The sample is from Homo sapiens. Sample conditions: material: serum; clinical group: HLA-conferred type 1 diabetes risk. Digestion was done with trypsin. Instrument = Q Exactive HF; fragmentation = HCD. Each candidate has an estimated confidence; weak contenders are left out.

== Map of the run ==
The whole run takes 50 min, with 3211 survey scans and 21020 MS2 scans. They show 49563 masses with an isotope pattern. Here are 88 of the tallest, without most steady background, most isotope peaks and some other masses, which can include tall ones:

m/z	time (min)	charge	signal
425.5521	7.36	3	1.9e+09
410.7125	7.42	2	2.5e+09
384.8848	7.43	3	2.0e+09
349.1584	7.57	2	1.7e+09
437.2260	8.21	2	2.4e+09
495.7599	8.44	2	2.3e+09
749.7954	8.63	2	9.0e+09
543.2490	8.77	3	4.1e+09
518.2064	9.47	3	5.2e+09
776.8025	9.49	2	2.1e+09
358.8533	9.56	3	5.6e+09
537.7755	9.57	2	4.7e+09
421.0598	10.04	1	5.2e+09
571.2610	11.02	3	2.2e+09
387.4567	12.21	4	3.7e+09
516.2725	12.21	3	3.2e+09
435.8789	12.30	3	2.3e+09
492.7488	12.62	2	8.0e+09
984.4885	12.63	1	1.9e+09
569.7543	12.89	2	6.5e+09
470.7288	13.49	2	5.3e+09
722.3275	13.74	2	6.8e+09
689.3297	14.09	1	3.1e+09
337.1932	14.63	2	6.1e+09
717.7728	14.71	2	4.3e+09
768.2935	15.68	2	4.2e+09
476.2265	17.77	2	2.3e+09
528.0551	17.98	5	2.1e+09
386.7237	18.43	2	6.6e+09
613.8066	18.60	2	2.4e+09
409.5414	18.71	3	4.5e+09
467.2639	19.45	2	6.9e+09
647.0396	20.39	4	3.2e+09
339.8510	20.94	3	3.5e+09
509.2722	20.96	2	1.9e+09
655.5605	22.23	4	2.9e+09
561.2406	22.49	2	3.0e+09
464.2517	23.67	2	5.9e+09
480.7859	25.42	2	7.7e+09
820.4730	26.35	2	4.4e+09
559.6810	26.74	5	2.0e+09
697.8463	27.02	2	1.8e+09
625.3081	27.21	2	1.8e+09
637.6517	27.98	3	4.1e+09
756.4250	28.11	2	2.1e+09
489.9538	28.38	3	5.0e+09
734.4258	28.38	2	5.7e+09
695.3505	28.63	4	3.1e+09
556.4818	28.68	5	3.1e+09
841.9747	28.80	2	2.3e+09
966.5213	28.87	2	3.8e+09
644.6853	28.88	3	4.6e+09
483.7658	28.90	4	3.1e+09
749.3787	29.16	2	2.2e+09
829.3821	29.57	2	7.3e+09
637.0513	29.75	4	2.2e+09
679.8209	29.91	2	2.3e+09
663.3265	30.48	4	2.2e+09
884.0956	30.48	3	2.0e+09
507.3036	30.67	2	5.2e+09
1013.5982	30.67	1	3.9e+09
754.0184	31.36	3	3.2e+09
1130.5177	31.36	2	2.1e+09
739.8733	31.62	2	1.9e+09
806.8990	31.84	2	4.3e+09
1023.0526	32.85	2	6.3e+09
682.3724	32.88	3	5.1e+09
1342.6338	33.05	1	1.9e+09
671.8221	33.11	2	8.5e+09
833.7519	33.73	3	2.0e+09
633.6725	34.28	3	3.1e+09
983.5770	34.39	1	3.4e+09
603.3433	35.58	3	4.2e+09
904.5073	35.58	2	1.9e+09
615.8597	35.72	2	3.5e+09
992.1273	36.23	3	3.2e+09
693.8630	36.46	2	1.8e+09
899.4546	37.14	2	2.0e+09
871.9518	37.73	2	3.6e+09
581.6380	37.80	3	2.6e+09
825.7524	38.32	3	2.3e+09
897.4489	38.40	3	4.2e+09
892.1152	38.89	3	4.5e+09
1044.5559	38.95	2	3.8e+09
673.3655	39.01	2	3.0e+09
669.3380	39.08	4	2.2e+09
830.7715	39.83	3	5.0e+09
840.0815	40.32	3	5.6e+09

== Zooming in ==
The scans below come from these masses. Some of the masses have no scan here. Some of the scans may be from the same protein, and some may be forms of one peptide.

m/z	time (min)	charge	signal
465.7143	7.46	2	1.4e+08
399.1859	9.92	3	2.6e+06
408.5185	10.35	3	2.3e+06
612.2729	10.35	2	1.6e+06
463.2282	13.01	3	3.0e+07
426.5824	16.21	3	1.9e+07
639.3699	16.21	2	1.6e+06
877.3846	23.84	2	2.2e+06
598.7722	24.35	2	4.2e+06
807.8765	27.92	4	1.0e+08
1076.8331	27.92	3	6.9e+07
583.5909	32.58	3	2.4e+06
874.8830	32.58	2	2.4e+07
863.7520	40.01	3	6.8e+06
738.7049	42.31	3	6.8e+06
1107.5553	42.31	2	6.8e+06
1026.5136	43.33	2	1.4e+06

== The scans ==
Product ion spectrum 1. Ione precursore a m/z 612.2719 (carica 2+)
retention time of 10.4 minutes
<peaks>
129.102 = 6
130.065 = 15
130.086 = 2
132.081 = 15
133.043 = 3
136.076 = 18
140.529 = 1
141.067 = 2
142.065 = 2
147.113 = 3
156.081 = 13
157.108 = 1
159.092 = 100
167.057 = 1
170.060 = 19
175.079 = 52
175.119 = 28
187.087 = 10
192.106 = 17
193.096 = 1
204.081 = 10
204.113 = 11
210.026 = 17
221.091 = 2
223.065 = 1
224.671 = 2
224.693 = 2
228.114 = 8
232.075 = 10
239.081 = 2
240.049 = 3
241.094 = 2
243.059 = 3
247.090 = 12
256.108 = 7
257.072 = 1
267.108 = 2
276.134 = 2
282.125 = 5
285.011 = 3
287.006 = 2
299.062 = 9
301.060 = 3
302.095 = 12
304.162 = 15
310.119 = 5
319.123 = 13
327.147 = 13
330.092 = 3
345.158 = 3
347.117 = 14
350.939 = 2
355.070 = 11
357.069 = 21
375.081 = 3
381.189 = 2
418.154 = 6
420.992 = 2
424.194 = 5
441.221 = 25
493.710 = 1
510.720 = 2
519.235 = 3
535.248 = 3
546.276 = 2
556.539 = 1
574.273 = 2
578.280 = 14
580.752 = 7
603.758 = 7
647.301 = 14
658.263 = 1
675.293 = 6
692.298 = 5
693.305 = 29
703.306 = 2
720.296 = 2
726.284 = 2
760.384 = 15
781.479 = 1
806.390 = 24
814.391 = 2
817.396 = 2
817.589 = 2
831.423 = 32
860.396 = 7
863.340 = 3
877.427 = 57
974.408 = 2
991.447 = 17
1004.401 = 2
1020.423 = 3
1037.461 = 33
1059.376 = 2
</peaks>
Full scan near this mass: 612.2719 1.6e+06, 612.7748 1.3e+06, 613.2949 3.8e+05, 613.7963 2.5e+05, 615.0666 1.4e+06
What each peak is: {"175.119": "y1+ +R", "304.162": "y2+ +E", "441.221": "y3+ +H", "578.280": "y4+ +H", "693.305": "y5+ +S(fo)", "806.390": "y6+ +L", "877.427": "y7+ +A", "1037.461": "y8+ +C(cam)", "519.235": "y8++", "347.117": "b2+ +WC(cam)", "418.154": "b3+ +A", "157.108": "y1-H2O+", "424.194": "y3-NH3+", "675.293": "y5-H2O+", "860.396": "y7-NH3+", "1020.423": "y8-NH3+", "510.720": "y8-NH3++", "319.123": "a2+", "603.758": "precursor-NH3++", "204.081": "internal C(cam)A-CO", "232.075": "internal C(cam)A", "267.108": "internal HE", "345.158": "internal C(cam)AL", "133.043": "immonium C(cam)", "159.092": "immonium W"}
Rank 1: WC(cam)ALS(fo)HHER, probability 0.90

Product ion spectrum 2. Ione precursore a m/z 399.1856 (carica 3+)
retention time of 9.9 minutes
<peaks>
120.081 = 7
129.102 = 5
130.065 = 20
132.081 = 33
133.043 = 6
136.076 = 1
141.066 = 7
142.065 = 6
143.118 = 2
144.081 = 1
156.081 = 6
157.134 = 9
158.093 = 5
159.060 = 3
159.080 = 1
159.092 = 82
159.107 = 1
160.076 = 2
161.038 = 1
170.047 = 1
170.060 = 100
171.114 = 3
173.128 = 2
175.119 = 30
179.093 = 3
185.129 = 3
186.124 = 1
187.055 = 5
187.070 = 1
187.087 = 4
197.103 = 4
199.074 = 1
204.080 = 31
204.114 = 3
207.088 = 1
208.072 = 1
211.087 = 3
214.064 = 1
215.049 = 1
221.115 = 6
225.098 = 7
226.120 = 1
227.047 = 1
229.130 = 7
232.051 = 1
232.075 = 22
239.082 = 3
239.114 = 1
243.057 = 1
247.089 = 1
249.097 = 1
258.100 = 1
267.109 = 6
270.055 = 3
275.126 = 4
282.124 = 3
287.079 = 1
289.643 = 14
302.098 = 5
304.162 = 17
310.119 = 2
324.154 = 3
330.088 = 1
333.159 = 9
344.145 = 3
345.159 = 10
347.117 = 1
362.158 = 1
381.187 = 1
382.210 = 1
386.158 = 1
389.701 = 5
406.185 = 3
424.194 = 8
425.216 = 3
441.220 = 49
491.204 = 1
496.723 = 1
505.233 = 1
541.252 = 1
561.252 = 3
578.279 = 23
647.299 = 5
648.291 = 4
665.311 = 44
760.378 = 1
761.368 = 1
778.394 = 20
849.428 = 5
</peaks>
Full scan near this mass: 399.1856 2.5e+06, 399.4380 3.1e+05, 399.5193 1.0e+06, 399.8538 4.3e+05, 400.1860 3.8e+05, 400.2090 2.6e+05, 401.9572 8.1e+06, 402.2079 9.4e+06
Relative to scan 1, the neutral mass is about 27.99 Da lighter. The peaks in common include scan 1's b2+, y1+, y2+, y3+ and y4+. Shifted by that mass, divided by the ion's charge: scan 1's y5+ to 665.311, y6+ to 778.394, y7+ to 849.428, y8++ to 505.233.
What each peak is: {"175.119": "y1+ +R", "304.162": "y2+ +E", "441.220": "y3+ +H", "221.115": "y3++", "578.279": "y4+ +H", "289.643": "y4++", "665.311": "y5+ +S", "333.159": "y5++", "778.394": "y6+ +L", "389.701": "y6++", "849.428": "y7+ +A", "425.216": "y7++", "505.233": "y8++ +C(cam)", "347.117": "b2+ +WC(cam)", "158.093": "y1-NH3+", "424.194": "y3-NH3+", "561.252": "y4-NH3+", "647.299": "y5-H2O+", "324.154": "y5-H2O++", "760.378": "y6-H2O+", "761.368": "y6-NH3+", "381.187": "y6-NH3++", "496.723": "y8-NH3++", "157.134": "internal AL-CO", "185.129": "internal AL", "197.103": "internal SH-CO", "204.080": "internal C(cam)A-CO", "207.088": "internal SH-H2O", "225.098": "internal SH", "232.075": "internal C(cam)A", "239.114": "internal HE-CO", "249.097": "internal HE-H2O", "267.109": "internal HE", "275.126": "internal HH", "344.145": "internal SHH-H2O", "345.159": "internal C(cam)AL", "362.158": "internal SHH", "133.043": "immonium C(cam)", "159.092": "immonium W"}
Rank 1: WC(cam)ALSHHER, probability 0.99

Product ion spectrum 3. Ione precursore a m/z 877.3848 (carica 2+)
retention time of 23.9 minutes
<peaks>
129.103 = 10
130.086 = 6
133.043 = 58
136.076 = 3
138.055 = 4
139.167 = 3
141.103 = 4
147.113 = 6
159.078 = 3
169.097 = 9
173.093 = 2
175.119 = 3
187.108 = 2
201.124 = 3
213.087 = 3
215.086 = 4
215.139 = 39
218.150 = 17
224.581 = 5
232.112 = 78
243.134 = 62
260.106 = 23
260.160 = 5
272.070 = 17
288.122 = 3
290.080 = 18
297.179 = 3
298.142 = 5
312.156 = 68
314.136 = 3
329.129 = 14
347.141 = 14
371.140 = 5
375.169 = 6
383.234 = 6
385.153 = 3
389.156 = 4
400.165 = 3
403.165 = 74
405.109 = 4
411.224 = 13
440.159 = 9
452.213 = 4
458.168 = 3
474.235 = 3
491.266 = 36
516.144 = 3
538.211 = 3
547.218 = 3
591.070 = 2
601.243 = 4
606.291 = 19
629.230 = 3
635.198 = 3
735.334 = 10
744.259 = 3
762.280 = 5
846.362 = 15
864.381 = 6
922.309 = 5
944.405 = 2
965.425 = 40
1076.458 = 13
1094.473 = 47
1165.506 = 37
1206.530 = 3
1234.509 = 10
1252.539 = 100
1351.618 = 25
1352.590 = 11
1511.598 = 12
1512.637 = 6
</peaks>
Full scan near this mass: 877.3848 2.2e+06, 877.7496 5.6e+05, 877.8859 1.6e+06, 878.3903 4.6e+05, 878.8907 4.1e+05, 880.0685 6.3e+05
What each peak is: {"147.113": "y1+ +K", "218.150": "y2+ +A", "491.266": "y4+ +C(cam)I", "606.291": "y5+ +D", "735.334": "y6+ +E", "864.381": "y7+ +T(fo)", "965.425": "y8+ +T", "1094.473": "y9+ +E", "1165.506": "y10+ +A", "1252.539": "y11+ +S", "1351.618": "y12+ +V", "243.134": "b2+ +IE", "403.165": "b3+ +C(cam)", "129.103": "y1-H2O+", "130.086": "y1-NH3+", "201.124": "y2-NH3+", "474.235": "y4-NH3+", "846.362": "y7-H2O+", "1076.458": "y9-H2O+", "385.153": "b3-H2O+", "215.139": "a2+", "375.169": "a3+", "159.078": "internal SA", "169.097": "internal VS-H2O", "187.108": "internal VS", "232.112": "internal C(cam)V-CO", "260.106": "internal C(cam)V", "272.070": "internal EC(cam)-H2O", "288.122": "internal SAE", "290.080": "internal EC(cam)", "329.129": "internal C(cam)VS-H2O", "347.141": "internal C(cam)VS", "405.109": "internal EDC(cam)", "133.043": "immonium C(cam)"}
Rank 1: IEC(cam)VSAETT(fo)EDC(cam)IAK, probability 0.85; or other, probability 0.15

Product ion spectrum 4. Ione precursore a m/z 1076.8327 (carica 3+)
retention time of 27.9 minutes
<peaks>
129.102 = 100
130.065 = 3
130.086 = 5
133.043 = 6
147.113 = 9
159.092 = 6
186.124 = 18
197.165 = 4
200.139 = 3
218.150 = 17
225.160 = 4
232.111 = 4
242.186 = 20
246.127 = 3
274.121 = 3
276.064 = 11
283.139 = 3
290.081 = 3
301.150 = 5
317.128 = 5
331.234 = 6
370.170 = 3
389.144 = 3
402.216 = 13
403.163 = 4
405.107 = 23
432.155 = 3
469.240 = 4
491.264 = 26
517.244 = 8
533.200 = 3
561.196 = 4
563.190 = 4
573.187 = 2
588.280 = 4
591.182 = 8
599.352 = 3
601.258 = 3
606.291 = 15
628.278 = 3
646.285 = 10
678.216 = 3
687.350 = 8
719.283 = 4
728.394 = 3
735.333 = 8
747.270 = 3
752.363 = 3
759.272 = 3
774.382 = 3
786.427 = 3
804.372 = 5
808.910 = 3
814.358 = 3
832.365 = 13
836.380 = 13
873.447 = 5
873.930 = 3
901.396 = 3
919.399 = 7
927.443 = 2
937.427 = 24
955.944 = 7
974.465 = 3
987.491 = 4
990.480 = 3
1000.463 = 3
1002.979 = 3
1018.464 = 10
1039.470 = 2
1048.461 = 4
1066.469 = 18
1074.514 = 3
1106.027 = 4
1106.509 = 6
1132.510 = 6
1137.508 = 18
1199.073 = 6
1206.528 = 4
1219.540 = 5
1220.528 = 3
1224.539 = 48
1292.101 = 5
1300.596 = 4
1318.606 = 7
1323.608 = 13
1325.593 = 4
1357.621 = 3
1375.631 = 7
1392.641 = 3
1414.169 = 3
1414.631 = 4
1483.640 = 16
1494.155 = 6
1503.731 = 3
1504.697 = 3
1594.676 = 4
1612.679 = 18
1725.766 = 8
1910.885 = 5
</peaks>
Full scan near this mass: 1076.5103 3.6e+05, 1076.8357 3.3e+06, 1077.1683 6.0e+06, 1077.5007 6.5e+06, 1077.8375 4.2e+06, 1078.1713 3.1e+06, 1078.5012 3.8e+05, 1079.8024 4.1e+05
Compared with scan 3, the neutral mass is about 1474.72 Da heavier. Shared peaks include that scan's y1+, y2+, y4+, y5+ and y6+.
What each peak is: {"147.113": "y1+ +K", "218.150": "y2+ +A", "331.234": "y3+ +I", "491.264": "y4+ +C(cam)", "606.291": "y5+ +D", "735.333": "y6+ +E", "836.380": "y7+ +T", "937.427": "y8+ +T", "1066.469": "y9+ +E", "1137.508": "y10+ +A", "1224.539": "y11+ +S", "1323.608": "y12+ +V", "1483.640": "y13+ +C(cam)", "1612.679": "y14+ +E", "1725.766": "y15+ +I", "1910.885": "y17+ +GK", "955.944": "y17++", "1199.073": "y22++", "1292.101": "y23++ +W", "1494.155": "y26++ +C(cam)DE", "242.186": "b2+ +LK", "402.216": "b3+ +C(cam)", "517.244": "b4+ +D", "646.285": "b5+ +E", "832.365": "b6+ +W", "919.399": "b7+ +S", "1018.464": "b8+ +V", "1132.510": "b9+ +N", "1219.540": "b10+ +S", "1318.606": "b11+ +V", "1375.631": "b12+ +G", "1503.731": "b13+ +K", "752.363": "b13++", "808.910": "b14++ +I", "1002.979": "b17++ +EC(cam)V", "129.102": "y1-H2O+", "130.086": "y1-NH3+", "200.139": "y2-H2O+", "588.280": "y5-H2O+", "1048.461": "y9-H2O+", "1206.528": "y11-H2O+", "1594.676": "y14-H2O+", "225.160": "b2-NH3+", "628.278": "b5-H2O+", "814.358": "b6-H2O+", "1000.463": "b8-H2O+", "1300.596": "b11-H2O+", "1357.621": "b12-H2O+", "804.372": "a6+", "186.124": "internal GK", "246.127": "internal C(cam)I-CO", "274.121": "internal C(cam)I", "276.064": "internal C(cam)D", "283.139": "internal SVN-H2O", "290.081": "internal EC(cam)", "301.150": "internal SVN", "403.163": "internal EWS", "405.107": "internal C(cam)DE", "533.200": "internal KC(cam)DE", "591.182": "internal C(cam)DEW", "133.043": "immonium C(cam)", "159.092": "immonium W"}
Rank 1: LKC(cam)DEWSVNSVGKIEC(cam)VSAETTEDC(cam)IAK, probability 0.99

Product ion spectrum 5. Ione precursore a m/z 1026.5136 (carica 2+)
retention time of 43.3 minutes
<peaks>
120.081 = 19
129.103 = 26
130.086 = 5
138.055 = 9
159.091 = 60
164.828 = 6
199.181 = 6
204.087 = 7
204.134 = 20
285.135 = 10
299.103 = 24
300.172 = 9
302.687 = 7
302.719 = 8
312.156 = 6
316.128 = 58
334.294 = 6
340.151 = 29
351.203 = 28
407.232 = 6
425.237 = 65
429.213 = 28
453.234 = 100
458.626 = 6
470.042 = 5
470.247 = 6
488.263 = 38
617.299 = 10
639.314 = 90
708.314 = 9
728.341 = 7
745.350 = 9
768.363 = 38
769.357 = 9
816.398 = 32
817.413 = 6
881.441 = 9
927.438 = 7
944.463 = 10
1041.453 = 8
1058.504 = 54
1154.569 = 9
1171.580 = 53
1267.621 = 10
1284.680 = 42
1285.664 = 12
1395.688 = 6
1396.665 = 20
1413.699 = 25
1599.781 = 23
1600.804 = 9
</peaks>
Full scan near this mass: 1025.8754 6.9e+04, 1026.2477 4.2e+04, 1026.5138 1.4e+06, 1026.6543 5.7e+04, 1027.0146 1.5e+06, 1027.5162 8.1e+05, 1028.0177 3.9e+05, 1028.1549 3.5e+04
What each peak is: {"204.134": "y2+ +GK", "351.203": "y3+ +F", "488.263": "y4+ +H", "617.299": "y5+ +E", "816.398": "y7+ +AQ", "944.463": "y8+ +Q", "1058.504": "y9+ +N", "1171.580": "y10+ +L", "1284.680": "y11+ +L", "1413.699": "y12+ +E", "1599.781": "y13+ +W", "340.151": "b3+ +(pyro)-EDL", "453.234": "b4+ +I", "639.314": "b5+ +W", "768.363": "b6+ +E", "881.441": "b7+ +L", "129.103": "y1-H2O+", "130.086": "y1-NH3+", "728.341": "y6-NH3+", "927.438": "y8-NH3+", "1154.569": "y10-NH3+", "1395.688": "y12-H2O+", "1396.665": "y12-NH3+", "312.156": "a3+", "425.237": "a4+", "285.135": "internal HF", "300.172": "internal IW", "316.128": "internal WE", "429.213": "internal IWE", "120.081": "immonium F", "159.091": "immonium W"}
Rank 1: (pyro)-EDLIWELLNQAQEHFGK, probability 0.75; or other, probability 0.25

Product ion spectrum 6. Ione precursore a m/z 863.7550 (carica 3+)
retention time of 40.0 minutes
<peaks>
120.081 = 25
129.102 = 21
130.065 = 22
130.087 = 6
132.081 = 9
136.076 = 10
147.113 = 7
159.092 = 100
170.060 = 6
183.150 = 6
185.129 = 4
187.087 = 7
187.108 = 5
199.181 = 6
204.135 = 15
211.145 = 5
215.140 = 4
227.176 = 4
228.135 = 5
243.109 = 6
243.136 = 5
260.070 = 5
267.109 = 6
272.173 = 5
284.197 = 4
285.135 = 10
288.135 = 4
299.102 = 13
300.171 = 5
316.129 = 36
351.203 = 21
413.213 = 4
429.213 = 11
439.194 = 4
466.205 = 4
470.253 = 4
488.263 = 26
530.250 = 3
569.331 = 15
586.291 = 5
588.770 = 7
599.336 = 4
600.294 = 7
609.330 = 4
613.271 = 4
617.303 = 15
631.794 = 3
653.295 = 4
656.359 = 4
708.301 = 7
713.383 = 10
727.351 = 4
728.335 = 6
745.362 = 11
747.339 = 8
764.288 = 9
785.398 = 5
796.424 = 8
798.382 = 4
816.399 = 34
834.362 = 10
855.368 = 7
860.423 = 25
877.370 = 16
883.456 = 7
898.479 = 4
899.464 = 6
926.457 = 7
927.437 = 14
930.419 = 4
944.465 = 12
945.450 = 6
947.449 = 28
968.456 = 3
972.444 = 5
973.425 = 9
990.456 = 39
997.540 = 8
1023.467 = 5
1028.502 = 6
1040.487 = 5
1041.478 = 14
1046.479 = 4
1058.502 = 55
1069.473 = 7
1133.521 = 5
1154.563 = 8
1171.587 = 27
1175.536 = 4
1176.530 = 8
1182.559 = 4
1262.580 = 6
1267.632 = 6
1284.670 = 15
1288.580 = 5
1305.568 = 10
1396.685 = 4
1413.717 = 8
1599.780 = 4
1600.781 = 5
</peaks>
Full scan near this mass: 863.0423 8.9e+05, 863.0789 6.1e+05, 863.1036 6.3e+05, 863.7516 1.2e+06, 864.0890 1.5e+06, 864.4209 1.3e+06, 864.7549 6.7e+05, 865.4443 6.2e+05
What each peak is: {"147.113": "y1+ +K", "204.135": "y2+ +G", "351.203": "y3+ +F", "488.263": "y4+ +H", "617.303": "y5+ +E", "745.362": "y6+ +Q", "816.399": "y7+ +A", "944.465": "y8+ +Q", "1058.502": "y9+ +N", "1171.587": "y10+ +L", "586.291": "y10++", "1284.670": "y11+ +L", "1413.717": "y12+ +E", "1599.780": "y13+ +W", "764.288": "b7+", "877.370": "b8+ +L", "439.194": "b8++", "990.456": "b9+ +I", "1176.530": "b10+ +W", "588.770": "b10++", "1305.568": "b11+ +E", "653.295": "b11++", "129.102": "y1-H2O+", "130.087": "y1-NH3+", "187.108": "y2-NH3+", "470.253": "y4-H2O+", "727.351": "y6-H2O+", "728.335": "y6-NH3+", "798.382": "y7-H2O+", "926.457": "y8-H2O+", "927.437": "y8-NH3+", "1040.487": "y9-H2O+", "1041.478": "y9-NH3+", "1154.563": "y10-NH3+", "1267.632": "y11-NH3+", "1396.685": "y12-NH3+", "260.070": "b2-H2O+", "316.129": "b6-H2O++", "972.444": "b9-H2O+", "973.425": "b9-NH3+", "199.181": "internal LI-CO", "215.140": "internal EL-CO", "227.176": "internal LI", "228.135": "internal LN", "243.109": "internal NQ", "243.136": "internal EL", "267.109": "internal EH", "285.135": "internal HF", "300.171": "internal IW", "429.213": "internal IWE", "466.205": "internal AQEH", "120.081": "immonium F", "159.092": "immonium W", "1600.781": "y13+ isotope"}
Rank 1: (carb)-SM(ox)GGKEDLIWELLNQAQEHFGK, probability 0.90

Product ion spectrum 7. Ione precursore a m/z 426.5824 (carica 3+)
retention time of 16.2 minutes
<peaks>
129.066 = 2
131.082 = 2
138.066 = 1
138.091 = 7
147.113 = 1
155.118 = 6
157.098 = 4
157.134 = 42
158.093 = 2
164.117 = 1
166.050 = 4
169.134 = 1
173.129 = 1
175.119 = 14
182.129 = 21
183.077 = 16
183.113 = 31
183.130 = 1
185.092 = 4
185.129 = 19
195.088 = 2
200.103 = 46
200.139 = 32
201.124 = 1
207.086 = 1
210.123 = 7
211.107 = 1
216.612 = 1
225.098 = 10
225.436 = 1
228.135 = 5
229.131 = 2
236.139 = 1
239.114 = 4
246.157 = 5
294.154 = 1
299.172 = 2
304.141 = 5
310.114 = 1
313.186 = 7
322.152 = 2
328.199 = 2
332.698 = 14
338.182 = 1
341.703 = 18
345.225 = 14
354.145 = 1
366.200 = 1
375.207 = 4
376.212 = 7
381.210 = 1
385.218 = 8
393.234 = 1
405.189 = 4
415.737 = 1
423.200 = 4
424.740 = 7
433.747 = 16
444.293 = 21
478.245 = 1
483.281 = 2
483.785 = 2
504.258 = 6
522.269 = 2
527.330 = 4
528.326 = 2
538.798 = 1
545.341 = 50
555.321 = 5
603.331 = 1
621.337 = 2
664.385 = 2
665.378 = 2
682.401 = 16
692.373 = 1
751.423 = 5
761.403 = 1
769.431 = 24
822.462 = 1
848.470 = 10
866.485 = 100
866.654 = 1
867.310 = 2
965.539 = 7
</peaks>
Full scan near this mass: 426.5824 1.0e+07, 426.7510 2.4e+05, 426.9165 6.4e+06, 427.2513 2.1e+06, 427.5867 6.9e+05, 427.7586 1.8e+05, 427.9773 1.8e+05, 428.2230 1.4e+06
What each peak is: {"175.119": "y1+ +R", "246.157": "y2+ +A", "345.225": "y3+ +V", "444.293": "y4+ +V", "545.341": "y5+ +T", "682.401": "y6+ +H", "341.703": "y6++", "769.431": "y7+ +S", "385.218": "y7++", "866.485": "y8+ +P", "433.747": "y8++", "483.281": "y9++ +V", "185.129": "b2+ +LA", "313.186": "b3+ +Q", "158.093": "y1-NH3+", "229.131": "y2-NH3+", "328.199": "y3-NH3+", "527.330": "y5-H2O+", "664.385": "y6-H2O+", "665.378": "y6-NH3+", "332.698": "y6-H2O++", "751.423": "y7-H2O+", "376.212": "y7-H2O++", "848.470": "y8-H2O+", "424.740": "y8-H2O++", "538.798": "y10-NH3++", "157.134": "a2+", "157.098": "internal PS-CO", "173.129": "internal TV-CO", "183.113": "internal TV-H2O", "185.092": "internal PS", "200.103": "internal AQ", "200.139": "internal QV-CO", "201.124": "internal TV", "207.086": "internal SH-H2O", "225.098": "internal SH", "228.135": "internal QV", "239.114": "internal HT", "299.172": "internal AQV", "304.141": "internal PSH-H2O", "322.152": "internal PSH", "338.182": "internal HTV", "423.200": "internal PSHT", "522.269": "internal PSHTV", "621.337": "internal PSHTVV", "483.785": "y9++ isotope"}
Rank 1: LAQVPSHTVVAR, probability 0.99

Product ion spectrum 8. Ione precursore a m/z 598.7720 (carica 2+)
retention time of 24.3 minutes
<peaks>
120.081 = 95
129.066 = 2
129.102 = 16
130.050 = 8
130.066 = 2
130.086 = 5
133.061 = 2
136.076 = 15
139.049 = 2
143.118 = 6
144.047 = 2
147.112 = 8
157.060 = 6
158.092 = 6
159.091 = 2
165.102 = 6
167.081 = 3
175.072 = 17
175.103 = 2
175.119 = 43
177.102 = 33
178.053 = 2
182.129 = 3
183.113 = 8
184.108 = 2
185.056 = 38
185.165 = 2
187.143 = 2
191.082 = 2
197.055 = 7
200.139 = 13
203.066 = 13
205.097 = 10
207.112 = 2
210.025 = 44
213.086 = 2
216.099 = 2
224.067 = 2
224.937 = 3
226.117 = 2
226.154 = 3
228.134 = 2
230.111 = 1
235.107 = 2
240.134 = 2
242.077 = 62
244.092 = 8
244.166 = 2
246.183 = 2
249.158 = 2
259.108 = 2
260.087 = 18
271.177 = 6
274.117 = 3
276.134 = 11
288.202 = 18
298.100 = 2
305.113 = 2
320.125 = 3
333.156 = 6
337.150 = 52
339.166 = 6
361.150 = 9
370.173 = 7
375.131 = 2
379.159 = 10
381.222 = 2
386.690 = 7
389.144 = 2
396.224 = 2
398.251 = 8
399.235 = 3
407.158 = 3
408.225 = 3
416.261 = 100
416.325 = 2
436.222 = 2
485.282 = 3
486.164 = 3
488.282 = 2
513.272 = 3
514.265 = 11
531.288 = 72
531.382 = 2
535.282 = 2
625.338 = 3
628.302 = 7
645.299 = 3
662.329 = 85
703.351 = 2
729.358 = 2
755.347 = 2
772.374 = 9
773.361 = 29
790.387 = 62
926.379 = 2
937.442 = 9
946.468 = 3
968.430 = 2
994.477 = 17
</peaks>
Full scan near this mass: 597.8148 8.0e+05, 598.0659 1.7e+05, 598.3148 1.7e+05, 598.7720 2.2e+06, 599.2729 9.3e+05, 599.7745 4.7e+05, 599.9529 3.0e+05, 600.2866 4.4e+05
What each peak is: {"175.119": "y1+ +R", "288.202": "y2+ +L", "416.261": "y3+ +Q", "531.288": "y4+ +N(deam)", "662.329": "y5+ +M", "790.387": "y6+ +Q", "994.477": "y8+ +GF", "203.066": "b2+ +DS", "260.087": "b3+ +G", "407.158": "b4+ +F", "158.092": "y1-NH3+", "271.177": "y2-NH3+", "398.251": "y3-H2O+", "399.235": "y3-NH3+", "514.265": "y4-NH3+", "645.299": "y5-NH3+", "773.361": "y6-NH3+", "185.056": "b2-H2O+", "242.077": "b3-H2O+", "389.144": "b4-H2O+", "175.072": "a2+", "379.159": "a4+", "177.102": "internal GF-CO", "205.097": "internal GF", "216.099": "internal N(deam)Q-CO", "244.092": "internal N(deam)Q", "276.134": "internal FQ", "333.156": "internal GFQ", "375.131": "internal QMN(deam)", "120.081": "immonium F"}
Rank 1: DSGFQMN(deam)QLR, probability 0.99

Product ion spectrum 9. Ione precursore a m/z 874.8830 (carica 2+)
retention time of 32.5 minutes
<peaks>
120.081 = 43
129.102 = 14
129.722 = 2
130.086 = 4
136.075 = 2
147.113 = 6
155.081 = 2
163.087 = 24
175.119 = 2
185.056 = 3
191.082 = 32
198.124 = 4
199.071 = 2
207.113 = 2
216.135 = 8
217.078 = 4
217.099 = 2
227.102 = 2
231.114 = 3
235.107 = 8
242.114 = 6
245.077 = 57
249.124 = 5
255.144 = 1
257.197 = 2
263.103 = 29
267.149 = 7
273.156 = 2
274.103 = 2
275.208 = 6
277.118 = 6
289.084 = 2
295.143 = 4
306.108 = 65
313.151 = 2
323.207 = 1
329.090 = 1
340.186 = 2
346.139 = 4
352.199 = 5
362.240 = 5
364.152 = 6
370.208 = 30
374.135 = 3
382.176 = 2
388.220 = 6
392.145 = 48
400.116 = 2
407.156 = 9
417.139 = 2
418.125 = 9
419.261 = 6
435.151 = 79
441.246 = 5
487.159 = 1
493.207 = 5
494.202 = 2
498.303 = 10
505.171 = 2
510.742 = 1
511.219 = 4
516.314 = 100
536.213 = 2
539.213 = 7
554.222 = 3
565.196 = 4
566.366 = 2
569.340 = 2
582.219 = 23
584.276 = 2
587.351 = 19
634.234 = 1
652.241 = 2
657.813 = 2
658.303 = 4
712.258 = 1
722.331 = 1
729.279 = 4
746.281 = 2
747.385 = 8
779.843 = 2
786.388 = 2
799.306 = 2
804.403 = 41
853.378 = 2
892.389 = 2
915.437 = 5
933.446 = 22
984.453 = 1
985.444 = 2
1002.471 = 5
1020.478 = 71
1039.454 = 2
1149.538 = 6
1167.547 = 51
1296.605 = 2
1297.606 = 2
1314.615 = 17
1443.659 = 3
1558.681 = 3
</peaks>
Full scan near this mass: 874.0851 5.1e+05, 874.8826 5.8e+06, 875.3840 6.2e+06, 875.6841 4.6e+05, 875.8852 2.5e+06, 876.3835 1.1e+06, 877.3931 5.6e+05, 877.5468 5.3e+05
What each peak is: {"147.113": "y1+ +K", "275.208": "y2+ +K", "362.240": "y3+ +S", "419.261": "y4+ +G", "516.314": "y5+ +P", "587.351": "y6+ +A", "747.385": "y7+ +C(cam)", "804.403": "y8+ +G", "933.446": "y9+ +E", "1020.478": "y10+ +S", "510.742": "y10++", "1167.547": "y11+ +F", "584.276": "y11++", "1314.615": "y12+ +F", "657.813": "y12++", "1443.659": "y13+ +E", "722.331": "y13++", "1558.681": "y14+ +D", "779.843": "y14++", "191.082": "b1+ +(carb)-F", "306.108": "b2+ +D", "435.151": "b3+ +E", "582.219": "b4+ +F", "129.102": "y1-H2O+", "130.086": "y1-NH3+", "257.197": "y2-H2O+", "498.303": "y5-H2O+", "569.340": "y6-H2O+", "786.388": "y8-H2O+", "915.437": "y9-H2O+", "1002.471": "y10-H2O+", "1149.538": "y11-H2O+", "1296.605": "y12-H2O+", "417.139": "b3-H2O+", "163.087": "a1+", "407.156": "a3+", "554.222": "a4+", "155.081": "internal PG", "198.124": "internal SK-H2O", "207.113": "internal FS-CO", "216.135": "internal SK", "217.099": "internal FS-H2O", "235.107": "internal FS", "242.114": "internal PGS", "245.077": "internal DE", "249.124": "internal EF-CO", "255.144": "internal GSK-H2O", "267.149": "internal FF-CO", "273.156": "internal GSK", "274.103": "internal SEG", "277.118": "internal EF", "295.143": "internal FF", "313.151": "internal APGS", "346.139": "internal FSE-H2O", "364.152": "internal FSE", "370.208": "internal PGSK", "374.135": "internal DEF-H2O", "382.176": "internal FFS", "392.145": "internal DEF", "511.219": "internal EFFS", "539.213": "internal DEFF", "120.081": "immonium F", "1297.606": "y12-H2O+ isotope"}
Rank 1: (carb)-FDEFFSEGC(cam)APGSKK, probability 0.85; or other, probability 0.15

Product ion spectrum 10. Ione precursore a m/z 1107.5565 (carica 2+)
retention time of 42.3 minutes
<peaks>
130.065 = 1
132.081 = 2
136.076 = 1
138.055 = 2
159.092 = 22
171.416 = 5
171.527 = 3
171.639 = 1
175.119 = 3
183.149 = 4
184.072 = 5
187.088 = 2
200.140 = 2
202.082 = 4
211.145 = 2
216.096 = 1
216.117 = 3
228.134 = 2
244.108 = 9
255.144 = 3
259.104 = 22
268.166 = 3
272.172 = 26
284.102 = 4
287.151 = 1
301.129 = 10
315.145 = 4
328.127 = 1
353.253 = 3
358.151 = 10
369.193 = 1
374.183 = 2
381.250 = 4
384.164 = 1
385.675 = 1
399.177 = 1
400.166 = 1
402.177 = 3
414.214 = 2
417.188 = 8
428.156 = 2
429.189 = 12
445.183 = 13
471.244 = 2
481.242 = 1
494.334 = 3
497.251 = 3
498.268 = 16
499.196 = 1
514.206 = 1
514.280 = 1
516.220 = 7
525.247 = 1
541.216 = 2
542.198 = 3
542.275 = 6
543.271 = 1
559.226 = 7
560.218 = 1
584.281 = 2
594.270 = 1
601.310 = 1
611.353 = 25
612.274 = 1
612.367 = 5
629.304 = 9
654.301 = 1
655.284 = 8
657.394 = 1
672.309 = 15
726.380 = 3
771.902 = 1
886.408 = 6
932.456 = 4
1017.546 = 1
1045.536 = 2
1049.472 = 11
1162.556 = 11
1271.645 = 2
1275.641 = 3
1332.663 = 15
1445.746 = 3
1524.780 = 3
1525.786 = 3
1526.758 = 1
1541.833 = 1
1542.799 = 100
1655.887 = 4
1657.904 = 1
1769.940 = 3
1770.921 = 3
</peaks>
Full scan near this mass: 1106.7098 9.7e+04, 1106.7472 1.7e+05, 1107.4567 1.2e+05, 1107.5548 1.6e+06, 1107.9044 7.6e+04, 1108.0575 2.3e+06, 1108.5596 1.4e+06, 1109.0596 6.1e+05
What each peak is: {"175.119": "y1+ +R", "272.172": "y2+ +P", "498.268": "y4+ +PE", "611.353": "y5+ +L", "726.380": "y6+ +D", "886.408": "y7+ +C(cam)", "1049.472": "y8+ +Y", "1162.556": "y9+ +L", "1275.641": "y10+ +L", "1332.663": "y11+ +G", "1445.746": "y12+ +I", "1542.799": "y13+ +P", "771.902": "y13++", "1655.887": "y14+ +I", "1769.940": "y15+ +N", "202.082": "b2+ +(carb)-SA", "259.104": "b3+ +G", "445.183": "b4+ +W", "559.226": "b5+ +N", "672.309": "b6+ +I", "255.144": "y2-NH3+", "481.242": "y4-NH3+", "1524.780": "y13-H2O+", "1525.786": "y13-NH3+", "184.072": "b2-H2O+", "541.216": "b5-H2O+", "542.198": "b5-NH3+", "654.301": "b6-H2O+", "655.284": "b6-NH3+", "417.188": "a4+", "183.149": "internal IP-CO", "200.140": "internal NI-CO", "211.145": "internal IP", "228.134": "internal NI", "244.108": "internal GW", "268.166": "internal PIG", "301.129": "internal WN", "315.145": "internal AGW", "358.151": "internal GWN", "381.250": "internal IPIG", "414.214": "internal WNI", "429.189": "internal AGWN", "494.334": "internal PIGLL", "657.394": "internal PIGLLY", "136.076": "immonium Y", "159.092": "immonium W"}
Rank 1: (carb)-SAGWNIPIGLLYC(cam)DLPEPR, probability 0.85; or other, probability 0.15

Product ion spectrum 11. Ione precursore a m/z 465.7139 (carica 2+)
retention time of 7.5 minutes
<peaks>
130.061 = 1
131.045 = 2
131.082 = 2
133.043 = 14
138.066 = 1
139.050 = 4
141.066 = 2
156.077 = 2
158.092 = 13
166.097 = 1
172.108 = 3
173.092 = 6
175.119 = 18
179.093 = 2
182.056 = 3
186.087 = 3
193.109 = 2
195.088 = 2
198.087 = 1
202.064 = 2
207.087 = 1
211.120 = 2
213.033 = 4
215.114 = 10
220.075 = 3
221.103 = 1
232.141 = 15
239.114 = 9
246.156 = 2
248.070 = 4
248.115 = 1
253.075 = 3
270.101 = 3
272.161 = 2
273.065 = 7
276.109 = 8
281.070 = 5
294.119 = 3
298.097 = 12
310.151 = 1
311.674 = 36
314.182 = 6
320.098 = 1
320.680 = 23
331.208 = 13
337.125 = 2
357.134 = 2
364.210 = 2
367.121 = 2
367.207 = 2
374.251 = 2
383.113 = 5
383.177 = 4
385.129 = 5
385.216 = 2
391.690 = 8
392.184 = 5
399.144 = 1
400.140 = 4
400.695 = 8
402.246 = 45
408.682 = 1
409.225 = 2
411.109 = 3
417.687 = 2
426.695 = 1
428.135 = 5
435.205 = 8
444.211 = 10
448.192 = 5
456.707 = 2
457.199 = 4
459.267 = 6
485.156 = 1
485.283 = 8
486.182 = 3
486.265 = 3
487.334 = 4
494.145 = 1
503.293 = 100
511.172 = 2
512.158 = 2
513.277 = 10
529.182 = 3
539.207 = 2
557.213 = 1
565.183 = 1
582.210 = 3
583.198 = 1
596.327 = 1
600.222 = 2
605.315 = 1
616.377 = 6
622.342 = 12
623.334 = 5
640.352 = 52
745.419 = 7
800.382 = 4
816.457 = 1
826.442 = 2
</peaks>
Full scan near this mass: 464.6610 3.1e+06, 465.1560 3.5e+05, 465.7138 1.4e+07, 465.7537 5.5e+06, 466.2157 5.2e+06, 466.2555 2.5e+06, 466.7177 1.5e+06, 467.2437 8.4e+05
What each peak is: {"175.119": "y1+ +R", "232.141": "y2+ +G", "331.208": "y3+ +V", "402.246": "y4+ +A", "503.293": "y5+ +T", "640.352": "y6+ +H", "320.680": "y6++", "800.382": "y7+ +C(cam)", "400.695": "y7++", "131.045": "b1+ +(carb)-S", "428.135": "b3+ +C(cam)H", "529.182": "b4+ +T", "600.222": "b5+ +A", "158.092": "y1-NH3+", "215.114": "y2-NH3+", "314.182": "y3-NH3+", "385.216": "y4-NH3+", "485.283": "y5-H2O+", "486.265": "y5-NH3+", "622.342": "y6-H2O+", "311.674": "y6-H2O++", "391.690": "y7-H2O++", "392.184": "y7-NH3++", "273.065": "b2-H2O+", "511.172": "b4-H2O+", "582.210": "b5-H2O+", "400.140": "a3+", "456.707": "precursor-H2O++", "457.199": "precursor-NH3++", "173.092": "internal TA", "211.120": "internal HT-CO", "221.103": "internal HT-H2O", "239.114": "internal HT", "270.101": "internal C(cam)H-CO", "272.161": "internal TAV", "298.097": "internal C(cam)H", "310.151": "internal HTA", "399.144": "internal C(cam)HT", "133.043": "immonium C(cam)"}
Rank 1: (carb)-SC(cam)HTAVGR, probability 0.90

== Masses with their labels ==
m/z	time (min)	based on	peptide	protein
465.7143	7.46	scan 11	(carb)-SC(cam)HTAVGR	TF
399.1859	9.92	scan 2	WC(cam)ALSHHER	TF
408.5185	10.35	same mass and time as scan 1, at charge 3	WC(cam)ALS(fo)HHER	TF
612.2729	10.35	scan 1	WC(cam)ALS(fo)HHER	TF
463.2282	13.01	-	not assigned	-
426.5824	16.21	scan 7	LAQVPSHTVVAR	TF
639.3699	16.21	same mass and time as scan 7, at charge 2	LAQVPSHTVVAR	TF
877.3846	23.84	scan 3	IEC(cam)VSAETT(fo)EDC(cam)IAK	TF
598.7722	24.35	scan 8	DSGFQMN(deam)QLR	TF
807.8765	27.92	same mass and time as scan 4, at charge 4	LKC(cam)DEWSVNSVGKIEC(cam)VSAETTEDC(cam)IAK	TF
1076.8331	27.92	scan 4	LKC(cam)DEWSVNSVGKIEC(cam)VSAETTEDC(cam)IAK	TF
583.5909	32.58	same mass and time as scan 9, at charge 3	(carb)-FDEFFSEGC(cam)APGSKK	TF
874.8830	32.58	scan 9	(carb)-FDEFFSEGC(cam)APGSKK	TF
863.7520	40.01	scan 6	(carb)-SM(ox)GGKEDLIWELLNQAQEHFGK	TF
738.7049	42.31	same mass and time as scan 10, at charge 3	(carb)-SAGWNIPIGLLYC(cam)DLPEPR	TF
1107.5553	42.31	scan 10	(carb)-SAGWNIPIGLLYC(cam)DLPEPR	TF
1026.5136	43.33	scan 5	(pyro)-EDLIWELLNQAQEHFGK (uncertain)	TF, if the peptide is right

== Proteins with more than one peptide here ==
- Scans 1, 2, 3, 4, 6, 7, 8, 9, 10 and 11: 9 peptides of Serotransferrin (TF, P02787). These scans cover residues 123-132, 144-162, 262-295, 363-399, 468-475 and 495-509 of its 698 residues. Scan 5 may belong here too.